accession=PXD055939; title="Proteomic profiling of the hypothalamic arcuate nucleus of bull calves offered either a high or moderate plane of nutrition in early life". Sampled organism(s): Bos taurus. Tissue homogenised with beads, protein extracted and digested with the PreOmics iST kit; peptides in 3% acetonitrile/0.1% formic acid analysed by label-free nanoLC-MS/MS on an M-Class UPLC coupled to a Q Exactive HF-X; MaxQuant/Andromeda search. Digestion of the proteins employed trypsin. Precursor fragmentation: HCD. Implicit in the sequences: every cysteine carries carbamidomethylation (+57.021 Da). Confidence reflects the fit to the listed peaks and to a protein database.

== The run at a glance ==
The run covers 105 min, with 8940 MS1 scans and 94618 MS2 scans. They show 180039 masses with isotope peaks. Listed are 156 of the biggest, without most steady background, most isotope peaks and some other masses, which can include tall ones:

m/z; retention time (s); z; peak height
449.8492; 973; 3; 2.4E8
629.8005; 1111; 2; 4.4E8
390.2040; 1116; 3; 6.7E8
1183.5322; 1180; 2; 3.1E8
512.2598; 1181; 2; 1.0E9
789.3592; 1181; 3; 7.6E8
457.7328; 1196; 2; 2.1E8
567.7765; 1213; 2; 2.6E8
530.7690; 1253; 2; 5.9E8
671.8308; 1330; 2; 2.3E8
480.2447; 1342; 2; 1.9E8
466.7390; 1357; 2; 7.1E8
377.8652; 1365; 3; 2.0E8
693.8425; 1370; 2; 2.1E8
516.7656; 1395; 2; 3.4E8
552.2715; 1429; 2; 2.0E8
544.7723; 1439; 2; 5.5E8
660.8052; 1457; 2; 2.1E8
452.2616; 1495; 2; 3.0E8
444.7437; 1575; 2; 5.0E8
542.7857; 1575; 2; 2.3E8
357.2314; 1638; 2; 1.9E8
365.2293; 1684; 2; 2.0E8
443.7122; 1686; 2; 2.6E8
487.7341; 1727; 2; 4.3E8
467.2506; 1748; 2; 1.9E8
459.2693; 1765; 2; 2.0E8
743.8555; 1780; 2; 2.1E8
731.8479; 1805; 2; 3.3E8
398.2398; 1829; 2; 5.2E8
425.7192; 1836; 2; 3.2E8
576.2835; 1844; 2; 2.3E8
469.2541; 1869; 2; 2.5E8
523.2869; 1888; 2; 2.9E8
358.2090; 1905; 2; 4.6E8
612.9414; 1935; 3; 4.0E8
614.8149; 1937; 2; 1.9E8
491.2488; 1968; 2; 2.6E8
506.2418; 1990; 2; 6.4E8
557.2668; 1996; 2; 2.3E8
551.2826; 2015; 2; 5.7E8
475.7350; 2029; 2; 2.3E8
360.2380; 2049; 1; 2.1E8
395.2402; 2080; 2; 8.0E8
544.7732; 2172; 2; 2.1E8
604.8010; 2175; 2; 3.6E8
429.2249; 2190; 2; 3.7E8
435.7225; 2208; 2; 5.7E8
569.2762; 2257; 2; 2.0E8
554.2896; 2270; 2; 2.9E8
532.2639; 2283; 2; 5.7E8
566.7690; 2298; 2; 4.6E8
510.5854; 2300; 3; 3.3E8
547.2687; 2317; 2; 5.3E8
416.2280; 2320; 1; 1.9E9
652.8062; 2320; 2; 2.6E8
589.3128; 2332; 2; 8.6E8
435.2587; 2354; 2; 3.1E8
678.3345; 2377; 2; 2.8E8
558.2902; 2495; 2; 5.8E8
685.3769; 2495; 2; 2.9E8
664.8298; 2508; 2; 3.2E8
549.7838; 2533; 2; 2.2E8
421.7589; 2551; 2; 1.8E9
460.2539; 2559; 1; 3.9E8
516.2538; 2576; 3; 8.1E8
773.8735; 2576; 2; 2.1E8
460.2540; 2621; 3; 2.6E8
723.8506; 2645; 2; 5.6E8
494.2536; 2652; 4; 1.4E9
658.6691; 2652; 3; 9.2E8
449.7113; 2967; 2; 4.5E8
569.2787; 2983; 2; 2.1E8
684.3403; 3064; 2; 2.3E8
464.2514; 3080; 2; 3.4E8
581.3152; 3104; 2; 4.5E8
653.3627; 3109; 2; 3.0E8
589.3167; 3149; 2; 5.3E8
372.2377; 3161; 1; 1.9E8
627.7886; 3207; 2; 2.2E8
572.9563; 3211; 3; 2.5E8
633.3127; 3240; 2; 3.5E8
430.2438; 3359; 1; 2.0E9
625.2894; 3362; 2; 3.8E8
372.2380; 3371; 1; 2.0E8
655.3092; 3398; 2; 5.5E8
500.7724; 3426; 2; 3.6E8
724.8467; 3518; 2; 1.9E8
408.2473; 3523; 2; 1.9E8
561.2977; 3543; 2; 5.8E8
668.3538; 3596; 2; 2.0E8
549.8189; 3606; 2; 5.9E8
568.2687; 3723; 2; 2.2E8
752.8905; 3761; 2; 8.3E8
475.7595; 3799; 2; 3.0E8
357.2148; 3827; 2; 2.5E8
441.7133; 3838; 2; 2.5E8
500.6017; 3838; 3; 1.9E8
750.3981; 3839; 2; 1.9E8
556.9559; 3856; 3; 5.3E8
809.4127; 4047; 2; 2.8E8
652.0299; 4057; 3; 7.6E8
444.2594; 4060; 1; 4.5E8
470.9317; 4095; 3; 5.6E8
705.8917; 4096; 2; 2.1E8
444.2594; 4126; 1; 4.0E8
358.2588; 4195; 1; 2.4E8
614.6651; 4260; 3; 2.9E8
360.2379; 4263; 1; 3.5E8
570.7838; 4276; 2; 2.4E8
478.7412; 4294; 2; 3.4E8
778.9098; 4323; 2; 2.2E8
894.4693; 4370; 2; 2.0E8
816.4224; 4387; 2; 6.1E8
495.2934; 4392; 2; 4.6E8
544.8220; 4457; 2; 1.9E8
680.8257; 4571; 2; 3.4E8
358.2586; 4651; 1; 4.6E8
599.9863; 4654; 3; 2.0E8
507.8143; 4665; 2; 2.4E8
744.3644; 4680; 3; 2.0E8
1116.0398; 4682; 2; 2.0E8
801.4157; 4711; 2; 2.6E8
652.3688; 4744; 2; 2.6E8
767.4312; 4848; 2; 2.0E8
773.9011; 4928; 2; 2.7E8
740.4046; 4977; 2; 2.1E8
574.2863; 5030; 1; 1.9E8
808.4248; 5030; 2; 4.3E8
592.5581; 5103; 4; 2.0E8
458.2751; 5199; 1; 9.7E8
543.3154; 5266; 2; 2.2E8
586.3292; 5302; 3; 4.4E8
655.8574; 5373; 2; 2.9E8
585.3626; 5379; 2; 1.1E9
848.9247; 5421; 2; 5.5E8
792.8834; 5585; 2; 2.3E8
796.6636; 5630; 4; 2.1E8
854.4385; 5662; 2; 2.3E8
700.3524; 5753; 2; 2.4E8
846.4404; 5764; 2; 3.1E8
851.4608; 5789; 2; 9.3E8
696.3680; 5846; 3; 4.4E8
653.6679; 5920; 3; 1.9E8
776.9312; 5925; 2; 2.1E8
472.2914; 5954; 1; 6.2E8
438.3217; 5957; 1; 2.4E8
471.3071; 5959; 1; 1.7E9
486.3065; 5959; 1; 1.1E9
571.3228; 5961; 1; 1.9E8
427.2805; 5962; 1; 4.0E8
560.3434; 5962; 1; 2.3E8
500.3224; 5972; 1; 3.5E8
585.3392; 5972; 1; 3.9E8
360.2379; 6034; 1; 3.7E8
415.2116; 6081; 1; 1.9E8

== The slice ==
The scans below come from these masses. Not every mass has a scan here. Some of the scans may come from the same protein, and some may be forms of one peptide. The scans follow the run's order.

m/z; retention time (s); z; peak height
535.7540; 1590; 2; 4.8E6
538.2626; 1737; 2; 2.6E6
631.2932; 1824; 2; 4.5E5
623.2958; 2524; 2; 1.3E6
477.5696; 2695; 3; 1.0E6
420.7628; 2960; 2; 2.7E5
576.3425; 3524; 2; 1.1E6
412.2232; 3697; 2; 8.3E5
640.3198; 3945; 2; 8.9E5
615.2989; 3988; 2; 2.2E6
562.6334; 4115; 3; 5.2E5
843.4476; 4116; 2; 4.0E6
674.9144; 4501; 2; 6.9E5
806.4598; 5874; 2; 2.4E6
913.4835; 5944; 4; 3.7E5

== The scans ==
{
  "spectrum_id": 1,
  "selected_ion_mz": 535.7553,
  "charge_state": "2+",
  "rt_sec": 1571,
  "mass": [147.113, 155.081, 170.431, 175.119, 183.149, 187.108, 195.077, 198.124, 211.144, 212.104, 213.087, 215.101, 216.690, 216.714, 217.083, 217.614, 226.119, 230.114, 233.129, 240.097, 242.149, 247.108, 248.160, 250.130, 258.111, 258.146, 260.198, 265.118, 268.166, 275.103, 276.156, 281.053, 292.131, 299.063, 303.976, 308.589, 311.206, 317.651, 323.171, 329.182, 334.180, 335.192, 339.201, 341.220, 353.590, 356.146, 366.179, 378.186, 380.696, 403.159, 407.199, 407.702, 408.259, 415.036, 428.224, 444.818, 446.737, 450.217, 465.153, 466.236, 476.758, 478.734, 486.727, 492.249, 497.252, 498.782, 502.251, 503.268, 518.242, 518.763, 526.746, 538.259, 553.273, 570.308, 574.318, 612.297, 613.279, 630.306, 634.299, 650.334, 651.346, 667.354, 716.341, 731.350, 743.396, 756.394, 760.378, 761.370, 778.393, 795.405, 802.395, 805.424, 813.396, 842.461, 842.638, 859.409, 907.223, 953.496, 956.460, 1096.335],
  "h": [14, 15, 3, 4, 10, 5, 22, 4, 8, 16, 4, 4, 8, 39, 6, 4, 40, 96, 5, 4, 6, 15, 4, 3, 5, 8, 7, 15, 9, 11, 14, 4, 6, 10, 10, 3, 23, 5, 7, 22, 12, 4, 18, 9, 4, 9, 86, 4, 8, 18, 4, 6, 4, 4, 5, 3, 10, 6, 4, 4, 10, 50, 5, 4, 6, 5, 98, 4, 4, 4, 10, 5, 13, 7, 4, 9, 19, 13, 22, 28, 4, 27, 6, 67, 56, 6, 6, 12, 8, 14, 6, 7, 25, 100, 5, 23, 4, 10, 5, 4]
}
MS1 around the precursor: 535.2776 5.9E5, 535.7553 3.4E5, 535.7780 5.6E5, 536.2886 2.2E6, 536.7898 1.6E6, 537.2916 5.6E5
Assignment: EYQLSDSTK
ID confidence: 90%
Protein: Guanine nucleotide-binding protein subunit alpha (GNAQ, A0AAA9SWA2)
Identified fragments:
147.113: y(1)
248.160: y(2)
265.118: a(2)
275.103: b(2)-H2O
335.192: y(3)
380.696: y(7)-H2O(2+)
403.159: b(3)-H2O
450.217: y(4)
526.746: prec-H2O(2+)
650.334: y(6)
760.378: y(7)-H2O
761.370: y(7)-NH3
778.393: y(7)
Probable second peptide in the scan: IPGAPPASM[Oxidation]GR, 2+, precursor 535.28. Ions: y(1) 175.119, b(2) 211.144, b(3) 268.166, b(4) 339.201, y(6) 634.299, y(7) 731.350, y(9) 859.409, y(10) 956.460

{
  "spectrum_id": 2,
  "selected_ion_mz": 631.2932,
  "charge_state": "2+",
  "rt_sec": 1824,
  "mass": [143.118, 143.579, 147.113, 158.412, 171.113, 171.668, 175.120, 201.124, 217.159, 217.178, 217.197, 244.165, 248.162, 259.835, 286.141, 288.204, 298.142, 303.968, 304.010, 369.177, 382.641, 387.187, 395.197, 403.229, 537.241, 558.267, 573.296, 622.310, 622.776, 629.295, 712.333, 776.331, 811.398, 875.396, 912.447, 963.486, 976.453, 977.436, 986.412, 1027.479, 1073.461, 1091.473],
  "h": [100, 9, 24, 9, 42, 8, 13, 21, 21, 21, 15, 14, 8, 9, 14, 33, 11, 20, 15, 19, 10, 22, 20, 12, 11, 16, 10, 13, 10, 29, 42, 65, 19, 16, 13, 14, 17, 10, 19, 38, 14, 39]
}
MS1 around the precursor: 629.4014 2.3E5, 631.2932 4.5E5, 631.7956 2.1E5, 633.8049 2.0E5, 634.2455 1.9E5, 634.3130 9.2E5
Assignment: AVDTVM[Oxidation]AYM[Oxidation]TK
ID confidence: 99%
Protein: Glycerophosphocholine choline phosphodiesterase ENPP6 (ENPP6, F1N5C8)
Identified fragments:
143.118: a(2)
147.113: y(1)
171.113: b(2)
201.124: int TV
248.162: y(2)
286.141: b(3)
369.177: b(4)-H2O
387.187: b(4)
395.197: y(3)
537.241: y(9)-H2O(2+)
558.267: y(4)
622.776: prec-NH3(2+)
629.295: y(5)
712.333: y(6)-CH4SO
776.331: y(6)
811.398: y(7)-CH4SO
875.396: y(7)
912.447: y(8)-CH4SO
976.453: y(8)
1027.479: y(9)-CH4SO
1073.461: y(9)-H2O
1091.473: y(9)

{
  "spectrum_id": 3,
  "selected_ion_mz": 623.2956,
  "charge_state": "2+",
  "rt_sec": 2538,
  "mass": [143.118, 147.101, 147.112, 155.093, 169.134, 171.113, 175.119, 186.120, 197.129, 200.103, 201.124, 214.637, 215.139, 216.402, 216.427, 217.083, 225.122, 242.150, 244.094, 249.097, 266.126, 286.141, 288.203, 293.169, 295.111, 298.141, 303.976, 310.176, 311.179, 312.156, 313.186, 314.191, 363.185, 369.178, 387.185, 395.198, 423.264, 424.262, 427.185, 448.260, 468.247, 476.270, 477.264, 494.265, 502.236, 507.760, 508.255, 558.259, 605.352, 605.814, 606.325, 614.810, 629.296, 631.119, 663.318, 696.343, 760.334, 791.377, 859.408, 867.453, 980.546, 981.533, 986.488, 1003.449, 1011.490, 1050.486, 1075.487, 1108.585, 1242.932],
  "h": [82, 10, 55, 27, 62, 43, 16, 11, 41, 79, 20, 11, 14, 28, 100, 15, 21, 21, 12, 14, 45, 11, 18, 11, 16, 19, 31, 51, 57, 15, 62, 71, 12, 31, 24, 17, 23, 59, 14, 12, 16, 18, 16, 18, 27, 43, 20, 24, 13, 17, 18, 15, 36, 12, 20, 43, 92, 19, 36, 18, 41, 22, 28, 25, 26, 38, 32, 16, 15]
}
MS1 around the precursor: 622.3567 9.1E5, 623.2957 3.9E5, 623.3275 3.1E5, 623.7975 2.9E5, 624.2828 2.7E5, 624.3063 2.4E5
Compared with scan 2, this peptide measures about 16.00 Da lighter. The peaks in common include scan 2's b(2), b(3), b(4), y(1), y(3), y(4) and y(5). Moved by the same mass: scan 2's y(6) to 760.334, y(7) to 859.408, y(9) to 1075.487.
Assignment: AVDTVMAYM[Oxidation]TK
ID confidence: 99%
Protein: Glycerophosphocholine choline phosphodiesterase ENPP6 (ENPP6, F1N5C8)
Identified fragments:
143.118: a(2)
147.112: y(1)
171.113: b(2)
286.141: b(3)
369.178: b(4)-H2O
387.185: b(4)
395.198: y(3)
468.247: b(5)-H2O
494.265: y(4)-CH4SO
558.259: y(4)
629.296: y(5)
696.343: y(6)-CH4SO
760.334: y(6)
859.408: y(7)
1075.487: y(9)

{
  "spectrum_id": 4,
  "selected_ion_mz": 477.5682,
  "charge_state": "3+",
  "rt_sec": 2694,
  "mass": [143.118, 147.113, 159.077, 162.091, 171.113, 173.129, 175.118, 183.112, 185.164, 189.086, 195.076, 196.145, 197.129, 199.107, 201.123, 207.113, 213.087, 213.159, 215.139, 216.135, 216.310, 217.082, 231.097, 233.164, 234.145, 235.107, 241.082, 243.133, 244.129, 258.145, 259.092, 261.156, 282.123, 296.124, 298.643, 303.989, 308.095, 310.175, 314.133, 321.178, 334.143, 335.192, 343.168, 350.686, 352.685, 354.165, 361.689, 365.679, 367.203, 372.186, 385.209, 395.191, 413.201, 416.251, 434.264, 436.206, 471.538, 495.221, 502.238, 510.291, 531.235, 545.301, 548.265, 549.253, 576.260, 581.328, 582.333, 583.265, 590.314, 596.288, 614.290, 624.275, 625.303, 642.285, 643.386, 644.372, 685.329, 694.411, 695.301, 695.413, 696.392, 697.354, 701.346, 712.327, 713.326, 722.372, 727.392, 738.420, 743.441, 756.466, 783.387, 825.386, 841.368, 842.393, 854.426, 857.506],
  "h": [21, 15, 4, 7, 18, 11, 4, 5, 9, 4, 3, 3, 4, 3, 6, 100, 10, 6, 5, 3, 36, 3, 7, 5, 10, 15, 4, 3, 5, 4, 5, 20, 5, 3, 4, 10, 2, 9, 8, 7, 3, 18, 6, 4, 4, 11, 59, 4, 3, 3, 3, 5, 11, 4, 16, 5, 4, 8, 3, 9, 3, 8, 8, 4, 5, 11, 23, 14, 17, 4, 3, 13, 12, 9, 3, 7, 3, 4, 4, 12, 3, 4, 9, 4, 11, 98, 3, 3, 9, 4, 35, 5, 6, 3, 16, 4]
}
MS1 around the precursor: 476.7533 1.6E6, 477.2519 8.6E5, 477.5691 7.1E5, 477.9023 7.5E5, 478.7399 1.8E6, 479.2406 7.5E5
Assignment: EIHDFAQLSENK
ID confidence: 90%
Protein: Paladin (PALD1, A0A3Q1N7G2)
Identified fragments:
147.113: y(1)
215.139: a(2)
243.133: b(2)
244.129: y(2)-NH3
261.156: y(2)
350.686: y(6)-H2O(2+)
372.186: y(3)-H2O
495.221: b(4)
590.314: y(5)
614.290: a(5)
624.275: b(5)-H2O
642.285: b(5)
685.329: a(6)
701.346: y(6)-NH3
713.326: b(6)
Probable second peptide in the scan: VASLFDSSK, 2+, precursor 477.25. Ions: b(2) 171.113, y(2) 234.145, b(3) 258.145, y(3) 321.178, y(4) 436.206, y(7) 783.387, y(8) 854.426

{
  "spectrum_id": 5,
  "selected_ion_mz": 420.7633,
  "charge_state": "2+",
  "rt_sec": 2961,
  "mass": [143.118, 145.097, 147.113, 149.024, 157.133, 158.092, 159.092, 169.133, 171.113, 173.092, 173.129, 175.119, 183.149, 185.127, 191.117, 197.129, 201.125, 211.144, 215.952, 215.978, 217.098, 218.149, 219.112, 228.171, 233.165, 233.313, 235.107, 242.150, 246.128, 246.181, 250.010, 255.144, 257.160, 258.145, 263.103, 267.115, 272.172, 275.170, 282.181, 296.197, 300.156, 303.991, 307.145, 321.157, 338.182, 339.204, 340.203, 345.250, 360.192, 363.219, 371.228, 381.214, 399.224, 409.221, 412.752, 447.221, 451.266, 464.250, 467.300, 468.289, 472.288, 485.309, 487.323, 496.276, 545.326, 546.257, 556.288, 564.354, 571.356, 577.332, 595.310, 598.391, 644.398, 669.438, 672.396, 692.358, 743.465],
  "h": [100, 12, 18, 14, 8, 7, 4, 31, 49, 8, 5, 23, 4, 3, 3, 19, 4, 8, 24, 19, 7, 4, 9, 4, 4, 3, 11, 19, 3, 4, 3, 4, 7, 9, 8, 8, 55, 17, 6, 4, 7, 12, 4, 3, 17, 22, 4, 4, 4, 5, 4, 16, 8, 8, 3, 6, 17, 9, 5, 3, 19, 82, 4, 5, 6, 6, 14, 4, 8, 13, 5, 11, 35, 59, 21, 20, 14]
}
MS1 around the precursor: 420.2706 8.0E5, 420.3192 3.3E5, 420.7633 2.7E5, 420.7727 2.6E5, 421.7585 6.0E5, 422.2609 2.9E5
Assignment: PVVAEVVK
ID confidence: 70%
Protein: H/ACA ribonucleoprotein complex subunit DKC1 (DKC1, A7YWH5), if the peptide is right
Identified fragments:
147.113: y(1)
169.133: a(2)
197.129: b(2)
228.171: y(2)-H2O
246.181: y(2)
296.197: b(3)
345.250: y(3)
496.276: b(5)
545.326: y(5)
577.332: b(6)-H2O
644.398: y(6)
743.465: y(7)

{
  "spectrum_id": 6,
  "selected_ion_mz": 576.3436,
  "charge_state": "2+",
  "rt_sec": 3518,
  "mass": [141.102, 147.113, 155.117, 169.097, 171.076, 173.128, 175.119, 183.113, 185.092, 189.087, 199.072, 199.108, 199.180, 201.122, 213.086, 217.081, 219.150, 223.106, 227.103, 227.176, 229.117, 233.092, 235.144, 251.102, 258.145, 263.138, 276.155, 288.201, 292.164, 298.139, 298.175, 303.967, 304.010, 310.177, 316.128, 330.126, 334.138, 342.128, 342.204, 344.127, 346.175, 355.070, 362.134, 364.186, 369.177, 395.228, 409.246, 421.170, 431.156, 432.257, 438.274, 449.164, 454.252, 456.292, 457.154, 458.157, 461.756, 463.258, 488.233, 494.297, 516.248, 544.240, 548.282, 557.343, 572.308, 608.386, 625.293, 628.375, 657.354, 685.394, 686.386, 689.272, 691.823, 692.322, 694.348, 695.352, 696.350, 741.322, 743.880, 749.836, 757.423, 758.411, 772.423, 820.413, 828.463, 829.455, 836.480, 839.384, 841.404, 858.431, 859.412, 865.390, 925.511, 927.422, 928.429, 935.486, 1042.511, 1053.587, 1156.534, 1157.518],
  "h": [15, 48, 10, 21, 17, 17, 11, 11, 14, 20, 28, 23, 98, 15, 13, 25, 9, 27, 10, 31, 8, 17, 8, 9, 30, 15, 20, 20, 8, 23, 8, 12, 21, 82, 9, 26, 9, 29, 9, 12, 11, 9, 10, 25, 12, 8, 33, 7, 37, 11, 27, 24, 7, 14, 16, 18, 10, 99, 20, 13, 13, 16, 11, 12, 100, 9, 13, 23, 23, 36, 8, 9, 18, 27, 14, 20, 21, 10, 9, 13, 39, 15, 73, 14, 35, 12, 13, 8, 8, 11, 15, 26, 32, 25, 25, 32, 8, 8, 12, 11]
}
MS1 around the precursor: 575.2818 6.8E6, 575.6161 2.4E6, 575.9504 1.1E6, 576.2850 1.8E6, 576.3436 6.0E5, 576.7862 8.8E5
Assignment: LLPAEATPLAR
ID confidence: 99%
Protein: Protoporphyrinogen oxidase (PPOX, P56602)
Identified fragments:
175.119: y(1)
199.180: a(2)
227.176: b(2)
454.252: y(9)-H2O(2+)
456.292: y(4)
463.258: y(9)(2+)
557.343: y(5)
628.375: y(6)
757.423: y(7)
828.463: y(8)
925.511: y(9)
Probable second peptide in the scan: ESYSIYVYK, 2+, precursor 576.29. Ions: y(1) 147.113, b(2) 217.081, y(2) 310.177, y(3) 409.246, y(4) 572.308, y(5) 685.394, y(6) 772.423, y(7) 935.486

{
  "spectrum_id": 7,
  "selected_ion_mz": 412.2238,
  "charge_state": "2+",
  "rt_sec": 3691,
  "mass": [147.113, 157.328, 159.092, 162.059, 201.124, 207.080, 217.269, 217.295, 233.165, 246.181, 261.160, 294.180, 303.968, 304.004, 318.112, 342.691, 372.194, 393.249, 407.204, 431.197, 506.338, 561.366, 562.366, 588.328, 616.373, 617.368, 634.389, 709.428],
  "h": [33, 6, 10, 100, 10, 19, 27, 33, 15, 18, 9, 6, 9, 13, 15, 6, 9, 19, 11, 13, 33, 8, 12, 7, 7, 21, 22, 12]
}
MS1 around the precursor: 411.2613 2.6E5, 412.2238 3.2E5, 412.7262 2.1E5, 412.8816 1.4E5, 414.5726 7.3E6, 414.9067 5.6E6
Assignment: GEMLVFK
ID confidence: 95%
Protein: MT1-MMP protein (MMP-14, Q9XSI7)
Identified fragments:
147.113: y(1)
294.180: y(2)
318.112: b(3)
393.249: y(3)
431.197: b(4)
506.338: y(4)

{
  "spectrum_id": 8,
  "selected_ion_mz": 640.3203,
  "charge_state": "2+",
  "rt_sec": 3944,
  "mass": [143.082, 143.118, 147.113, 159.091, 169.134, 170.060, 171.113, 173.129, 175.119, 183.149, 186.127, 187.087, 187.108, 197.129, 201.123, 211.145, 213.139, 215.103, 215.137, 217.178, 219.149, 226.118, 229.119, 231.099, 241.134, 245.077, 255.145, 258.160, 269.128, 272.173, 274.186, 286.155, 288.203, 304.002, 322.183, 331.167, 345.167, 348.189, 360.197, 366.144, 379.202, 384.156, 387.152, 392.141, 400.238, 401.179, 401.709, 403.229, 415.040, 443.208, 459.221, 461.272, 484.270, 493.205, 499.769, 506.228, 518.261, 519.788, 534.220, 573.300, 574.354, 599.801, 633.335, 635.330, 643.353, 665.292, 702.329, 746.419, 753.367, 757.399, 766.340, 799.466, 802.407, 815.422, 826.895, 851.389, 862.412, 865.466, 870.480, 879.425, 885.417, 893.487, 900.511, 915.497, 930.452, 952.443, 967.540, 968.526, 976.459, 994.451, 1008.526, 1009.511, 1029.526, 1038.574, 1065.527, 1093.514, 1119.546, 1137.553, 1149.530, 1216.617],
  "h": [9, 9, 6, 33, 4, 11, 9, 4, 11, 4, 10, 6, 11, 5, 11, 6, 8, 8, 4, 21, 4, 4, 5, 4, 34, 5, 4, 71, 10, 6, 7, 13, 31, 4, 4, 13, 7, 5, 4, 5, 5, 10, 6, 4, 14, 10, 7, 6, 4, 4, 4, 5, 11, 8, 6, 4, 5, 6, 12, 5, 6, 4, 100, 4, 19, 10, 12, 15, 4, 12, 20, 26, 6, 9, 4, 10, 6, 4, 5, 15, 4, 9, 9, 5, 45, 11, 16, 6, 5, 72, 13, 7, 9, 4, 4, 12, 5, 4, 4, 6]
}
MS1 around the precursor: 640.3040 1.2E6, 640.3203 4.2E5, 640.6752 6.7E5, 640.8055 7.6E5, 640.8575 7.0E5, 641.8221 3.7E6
Assignment: AAEDFIPYTPR
ID confidence: 99%
Protein: Paladin (PALD1, A0A3Q1N7G2)
Identified fragments:
143.082: b(2)
175.119: y(1)
255.145: y(2)-NH3
272.173: y(2)
387.152: b(4)
506.228: a(5)
534.220: b(5)
633.335: y(5)
746.419: y(6)
893.487: y(7)
1119.546: y(9)-H2O
1137.553: y(9)
Probable second peptide in the scan: WVDLTM[Oxidation]DDIR, 2+, precursor 640.30. Ions: b(2) 286.155, y(2) 288.203, b(3) 401.179, y(3) 403.229, y(5) 665.292, y(6) 766.340, y(7) 879.425, y(8) 994.451, y(9) 1093.514

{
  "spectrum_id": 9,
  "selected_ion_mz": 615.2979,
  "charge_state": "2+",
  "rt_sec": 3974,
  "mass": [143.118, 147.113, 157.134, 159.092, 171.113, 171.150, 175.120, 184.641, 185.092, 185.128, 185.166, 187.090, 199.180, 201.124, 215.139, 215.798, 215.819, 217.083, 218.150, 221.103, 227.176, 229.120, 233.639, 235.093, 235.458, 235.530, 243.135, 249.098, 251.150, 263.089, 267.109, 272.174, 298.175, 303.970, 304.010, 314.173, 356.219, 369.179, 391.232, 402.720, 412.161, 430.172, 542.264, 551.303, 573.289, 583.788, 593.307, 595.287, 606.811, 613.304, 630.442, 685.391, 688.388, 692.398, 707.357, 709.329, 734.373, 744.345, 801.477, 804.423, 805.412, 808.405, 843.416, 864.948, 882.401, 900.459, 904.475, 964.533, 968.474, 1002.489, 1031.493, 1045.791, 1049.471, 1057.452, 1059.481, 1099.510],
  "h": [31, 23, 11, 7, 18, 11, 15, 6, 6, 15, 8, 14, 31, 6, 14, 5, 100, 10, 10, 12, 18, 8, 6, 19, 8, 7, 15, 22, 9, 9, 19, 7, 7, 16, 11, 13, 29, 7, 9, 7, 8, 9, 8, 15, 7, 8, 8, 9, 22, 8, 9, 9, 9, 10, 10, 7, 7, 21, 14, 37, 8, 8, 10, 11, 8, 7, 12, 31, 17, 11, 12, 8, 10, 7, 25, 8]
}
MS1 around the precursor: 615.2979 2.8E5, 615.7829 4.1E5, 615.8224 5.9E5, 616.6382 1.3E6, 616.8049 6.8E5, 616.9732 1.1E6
Compared with scan 3, this peptide measures about 16.00 Da lighter. Shared peaks include scan 3's b(2) and y(1). Shifted by that mass: scan 3's y(4) to 542.264, y(5) to 613.304, y(6) to 744.345, y(7) to 843.416, y(9) to 1059.481.
Assignment: AVDTVMAYMTK
ID confidence: 99%
Protein: Glycerophosphocholine choline phosphodiesterase ENPP6 (ENPP6, F1N5C8)
Identified fragments:
143.118: a(2)
147.113: y(1)
171.113: b(2)
369.179: b(4)-H2O
542.264: y(4)
595.287: y(5)-H2O
613.304: y(5)
744.345: y(6)
843.416: y(7)
1059.481: y(9)
Probable second peptide in the scan: EHYLEDILAK, 2+, precursor 615.82. Ions: y(2) 218.150, b(2) 267.109, b(3) 430.172, y(6) 688.388, y(7) 801.477, y(8) 964.533

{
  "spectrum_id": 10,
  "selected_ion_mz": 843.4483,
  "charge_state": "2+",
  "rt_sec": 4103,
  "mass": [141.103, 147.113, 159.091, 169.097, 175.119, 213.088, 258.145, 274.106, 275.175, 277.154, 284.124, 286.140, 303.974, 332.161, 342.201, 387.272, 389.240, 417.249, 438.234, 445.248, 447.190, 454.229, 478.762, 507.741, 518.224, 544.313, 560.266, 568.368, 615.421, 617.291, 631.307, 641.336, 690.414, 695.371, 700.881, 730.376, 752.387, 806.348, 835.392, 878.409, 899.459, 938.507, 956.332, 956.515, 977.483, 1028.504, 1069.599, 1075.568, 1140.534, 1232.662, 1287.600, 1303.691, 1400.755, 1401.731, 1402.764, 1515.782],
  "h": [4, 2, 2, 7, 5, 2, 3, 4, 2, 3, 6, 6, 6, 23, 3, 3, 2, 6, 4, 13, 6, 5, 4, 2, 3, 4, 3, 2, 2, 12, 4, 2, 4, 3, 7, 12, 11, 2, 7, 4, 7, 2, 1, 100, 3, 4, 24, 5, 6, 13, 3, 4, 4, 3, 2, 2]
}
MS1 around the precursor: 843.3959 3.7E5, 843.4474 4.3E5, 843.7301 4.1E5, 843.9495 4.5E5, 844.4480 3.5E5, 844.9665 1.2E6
Assignment: VADPAYLPTQQDVLR
ID confidence: 99%
Protein: Guanine nucleotide-binding protein subunit alpha (GNAQ, A0AAA9SWA2)
Identified fragments:
141.103: int PA-CO
169.097: int PA
175.119: y(1)
213.088: int DP
258.145: a(3)
277.154: int YL
284.124: int ADP
286.140: b(3)
332.161: int PAY
387.272: y(3)
445.248: int PAYL
447.190: int DPAY
454.229: b(5)
478.762: y(8)(2+)
617.291: b(6)
700.881: y(12)(2+)
730.376: b(7)
938.507: y(8)-H2O
956.515: y(8)
1069.599: y(9)
1232.662: y(10)
1303.691: y(11)
1400.755: y(12)
1515.782: y(13)

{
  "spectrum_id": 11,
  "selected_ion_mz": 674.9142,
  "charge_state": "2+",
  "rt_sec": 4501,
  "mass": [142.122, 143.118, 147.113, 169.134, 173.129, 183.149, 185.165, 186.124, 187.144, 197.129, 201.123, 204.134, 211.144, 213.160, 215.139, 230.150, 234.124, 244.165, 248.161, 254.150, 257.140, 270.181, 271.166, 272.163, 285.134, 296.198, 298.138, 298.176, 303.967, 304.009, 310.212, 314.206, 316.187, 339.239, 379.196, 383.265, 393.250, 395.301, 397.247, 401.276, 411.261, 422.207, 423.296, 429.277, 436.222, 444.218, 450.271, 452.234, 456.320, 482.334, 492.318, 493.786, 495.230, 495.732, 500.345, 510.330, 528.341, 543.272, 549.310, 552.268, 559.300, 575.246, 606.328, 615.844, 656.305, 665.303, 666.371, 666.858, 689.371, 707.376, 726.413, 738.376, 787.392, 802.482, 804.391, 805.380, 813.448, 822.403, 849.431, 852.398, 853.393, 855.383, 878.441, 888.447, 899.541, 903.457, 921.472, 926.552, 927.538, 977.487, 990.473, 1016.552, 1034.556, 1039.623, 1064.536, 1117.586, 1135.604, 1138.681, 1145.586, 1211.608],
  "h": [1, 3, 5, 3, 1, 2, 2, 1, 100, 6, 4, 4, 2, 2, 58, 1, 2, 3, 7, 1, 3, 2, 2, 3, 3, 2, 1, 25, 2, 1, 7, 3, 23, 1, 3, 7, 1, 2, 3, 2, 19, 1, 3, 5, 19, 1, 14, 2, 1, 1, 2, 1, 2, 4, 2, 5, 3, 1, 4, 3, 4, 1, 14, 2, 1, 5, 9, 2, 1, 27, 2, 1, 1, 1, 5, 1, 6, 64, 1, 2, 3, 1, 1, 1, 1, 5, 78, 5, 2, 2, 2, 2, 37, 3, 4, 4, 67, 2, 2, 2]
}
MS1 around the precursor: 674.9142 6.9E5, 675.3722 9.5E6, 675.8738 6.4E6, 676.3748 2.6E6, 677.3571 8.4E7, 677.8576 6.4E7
Assignment: LPVILSSAGPVAPK
ID confidence: 90%
Protein: Paladin (PALD1, A0A3Q1N7G2)
Identified fragments:
147.113: y(1)
183.149: a(2)
211.144: b(2)
244.165: y(2)
298.176: y(3)-NH3
310.212: b(3)
395.301: a(4)
397.247: y(4)-NH3
423.296: b(4)
726.413: y(8)
813.448: y(9)
1039.623: y(11)
1138.681: y(12)
Probable second peptide in the scan: TLTIVDTGIGMTK, 2+, precursor 675.37. Ions: b(2) 215.139, y(2) 248.161, b(3) 316.187, y(4) 436.222, b(5) 528.341, y(5) 549.310, y(6) 606.328, y(7) 707.376, y(8) 822.403, y(9) 921.472, y(10) 1034.556, y(11) 1135.604

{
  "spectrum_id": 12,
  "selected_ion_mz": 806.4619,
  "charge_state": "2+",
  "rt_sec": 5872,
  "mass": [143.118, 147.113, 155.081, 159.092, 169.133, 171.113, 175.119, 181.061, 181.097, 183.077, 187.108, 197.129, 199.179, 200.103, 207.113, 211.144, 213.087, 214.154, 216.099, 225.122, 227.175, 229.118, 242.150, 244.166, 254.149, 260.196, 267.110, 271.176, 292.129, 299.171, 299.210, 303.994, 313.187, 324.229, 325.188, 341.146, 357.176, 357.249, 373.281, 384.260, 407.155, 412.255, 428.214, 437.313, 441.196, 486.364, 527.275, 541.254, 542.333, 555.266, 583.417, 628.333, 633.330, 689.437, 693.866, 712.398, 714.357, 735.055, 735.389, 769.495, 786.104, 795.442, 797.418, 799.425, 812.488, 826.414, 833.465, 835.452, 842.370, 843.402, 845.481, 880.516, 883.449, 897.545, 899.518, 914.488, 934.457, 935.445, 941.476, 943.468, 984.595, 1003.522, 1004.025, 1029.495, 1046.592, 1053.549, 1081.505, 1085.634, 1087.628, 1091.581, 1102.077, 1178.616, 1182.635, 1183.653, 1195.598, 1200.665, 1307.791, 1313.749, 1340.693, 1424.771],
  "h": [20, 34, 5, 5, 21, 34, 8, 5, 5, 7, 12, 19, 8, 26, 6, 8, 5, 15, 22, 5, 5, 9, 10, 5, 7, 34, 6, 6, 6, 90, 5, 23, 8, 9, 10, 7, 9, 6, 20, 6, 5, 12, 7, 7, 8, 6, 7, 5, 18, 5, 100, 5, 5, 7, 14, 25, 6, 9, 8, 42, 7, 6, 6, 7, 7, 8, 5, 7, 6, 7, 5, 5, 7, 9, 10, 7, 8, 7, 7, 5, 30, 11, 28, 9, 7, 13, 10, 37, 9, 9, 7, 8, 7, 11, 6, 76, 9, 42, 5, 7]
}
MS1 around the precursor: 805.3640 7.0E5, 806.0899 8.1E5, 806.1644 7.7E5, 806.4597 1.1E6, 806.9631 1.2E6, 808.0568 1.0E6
Assignment: VAQLDTSQWPLLLK
ID confidence: 99%
Protein: H/ACA ribonucleoprotein complex subunit DKC1 (DKC1, A7YWH5)
Identified fragments:
143.118: a(2)
147.113: y(1)
159.092: imm(W)
171.113: b(2)
199.179: int LL-CO
200.103: int AQ
211.144: int PL
214.154: int QL-CO
216.099: int SQ
227.175: int LL
229.118: int LD
242.150: int QL
260.196: y(2)
271.176: a(3)
299.171: b(3)
313.187: int AQL
324.229: int PLL
357.176: int QLD
373.281: y(3)
384.260: a(4)
412.255: b(4)
428.214: int AQLD
437.313: int PLLL
486.364: y(4)
583.417: y(5)
628.333: b(6)
712.398: y(12)-H2O(2+)
769.495: y(6)
984.595: y(8)
1029.495: b(9)
1085.634: y(9)
1200.665: y(10)
1313.749: y(11)
1424.771: y(12)-NH3

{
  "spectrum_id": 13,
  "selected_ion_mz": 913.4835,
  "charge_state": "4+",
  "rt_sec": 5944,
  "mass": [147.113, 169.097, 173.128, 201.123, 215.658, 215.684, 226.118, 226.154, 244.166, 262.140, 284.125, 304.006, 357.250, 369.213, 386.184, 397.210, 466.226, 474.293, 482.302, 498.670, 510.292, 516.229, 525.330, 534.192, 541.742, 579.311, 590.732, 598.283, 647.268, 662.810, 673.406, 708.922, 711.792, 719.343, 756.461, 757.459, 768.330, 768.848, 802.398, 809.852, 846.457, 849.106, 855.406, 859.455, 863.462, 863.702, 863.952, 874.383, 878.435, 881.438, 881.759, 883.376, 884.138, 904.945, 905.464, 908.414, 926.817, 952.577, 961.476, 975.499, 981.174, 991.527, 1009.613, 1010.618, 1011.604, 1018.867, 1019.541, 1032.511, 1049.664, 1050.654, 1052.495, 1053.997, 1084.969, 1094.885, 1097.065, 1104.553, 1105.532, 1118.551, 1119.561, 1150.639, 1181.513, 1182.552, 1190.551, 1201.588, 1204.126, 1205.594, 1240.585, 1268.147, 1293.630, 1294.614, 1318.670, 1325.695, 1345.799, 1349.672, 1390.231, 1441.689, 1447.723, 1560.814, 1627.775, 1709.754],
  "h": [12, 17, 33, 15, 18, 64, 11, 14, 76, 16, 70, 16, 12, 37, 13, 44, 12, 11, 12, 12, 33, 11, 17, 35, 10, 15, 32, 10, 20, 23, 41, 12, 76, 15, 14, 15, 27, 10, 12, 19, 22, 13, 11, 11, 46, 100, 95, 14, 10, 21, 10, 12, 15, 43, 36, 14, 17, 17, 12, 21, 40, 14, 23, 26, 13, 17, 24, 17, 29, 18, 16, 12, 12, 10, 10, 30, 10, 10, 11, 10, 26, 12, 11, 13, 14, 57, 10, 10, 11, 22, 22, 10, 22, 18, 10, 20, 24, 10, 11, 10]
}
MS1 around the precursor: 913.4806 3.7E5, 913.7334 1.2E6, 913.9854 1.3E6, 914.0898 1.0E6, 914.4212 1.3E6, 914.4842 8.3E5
Assignment: SLPADILYEDQQCLAFRDVAPQAPVHFLVIPK
ID confidence: 90%
Protein: Adenosine 5'-monophosphoramidase HINT2 (HINT2, Q8SQ21)
Identified fragments:
147.113: y(1)
173.128: a(2)
201.123: b(2)
226.154: y(2)-H2O
244.166: y(2)
357.250: y(3)
369.213: b(4)
466.226: b(5)-H2O
525.330: y(9)(2+)
579.311: b(6)-H2O
673.406: y(12)(2+)
708.922: y(13)(2+)
926.817: y(24)(3+)
981.174: y(25)(3+)
1018.867: y(26)(3+)
1345.799: y(12)

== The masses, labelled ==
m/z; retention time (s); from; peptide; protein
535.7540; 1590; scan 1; EYQLSDSTK; GNAQ
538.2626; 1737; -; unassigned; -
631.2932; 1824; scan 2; AVDTVM[Oxidation]AYM[Oxidation]TK; ENPP6
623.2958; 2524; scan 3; AVDTVMAYM[Oxidation]TK; ENPP6
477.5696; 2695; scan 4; EIHDFAQLSENK; PALD1
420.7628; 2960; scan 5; PVVAEVVK (uncertain); DKC1, if the peptide is right
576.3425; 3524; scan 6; LLPAEATPLAR; PPOX
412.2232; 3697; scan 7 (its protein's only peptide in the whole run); GEMLVFK; MMP-14 (rests on one peptide)
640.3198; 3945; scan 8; AAEDFIPYTPR; PALD1
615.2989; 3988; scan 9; AVDTVMAYMTK; ENPP6
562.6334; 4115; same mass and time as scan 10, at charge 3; VADPAYLPTQQDVLR; GNAQ
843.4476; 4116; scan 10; VADPAYLPTQQDVLR; GNAQ
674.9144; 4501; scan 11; LPVILSSAGPVAPK; PALD1
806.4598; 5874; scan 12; VAQLDTSQWPLLLK; DKC1
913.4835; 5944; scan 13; SLPADILYEDQQCLAFRDVAPQAPVHFLVIPK; HINT2

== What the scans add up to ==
- Scans 1 and 10: 2 peptides of Guanine nucleotide-binding protein subunit alpha (GNAQ, A0AAA9SWA2). These scans cover residues 150-158 and 167-181 of its 359 residues.
- Scans 4, 8 and 11: 3 peptides of Paladin (PALD1, A0A3Q1N7G2). These scans cover residues 173-183, 211-222 and 459-472 of its 861 residues.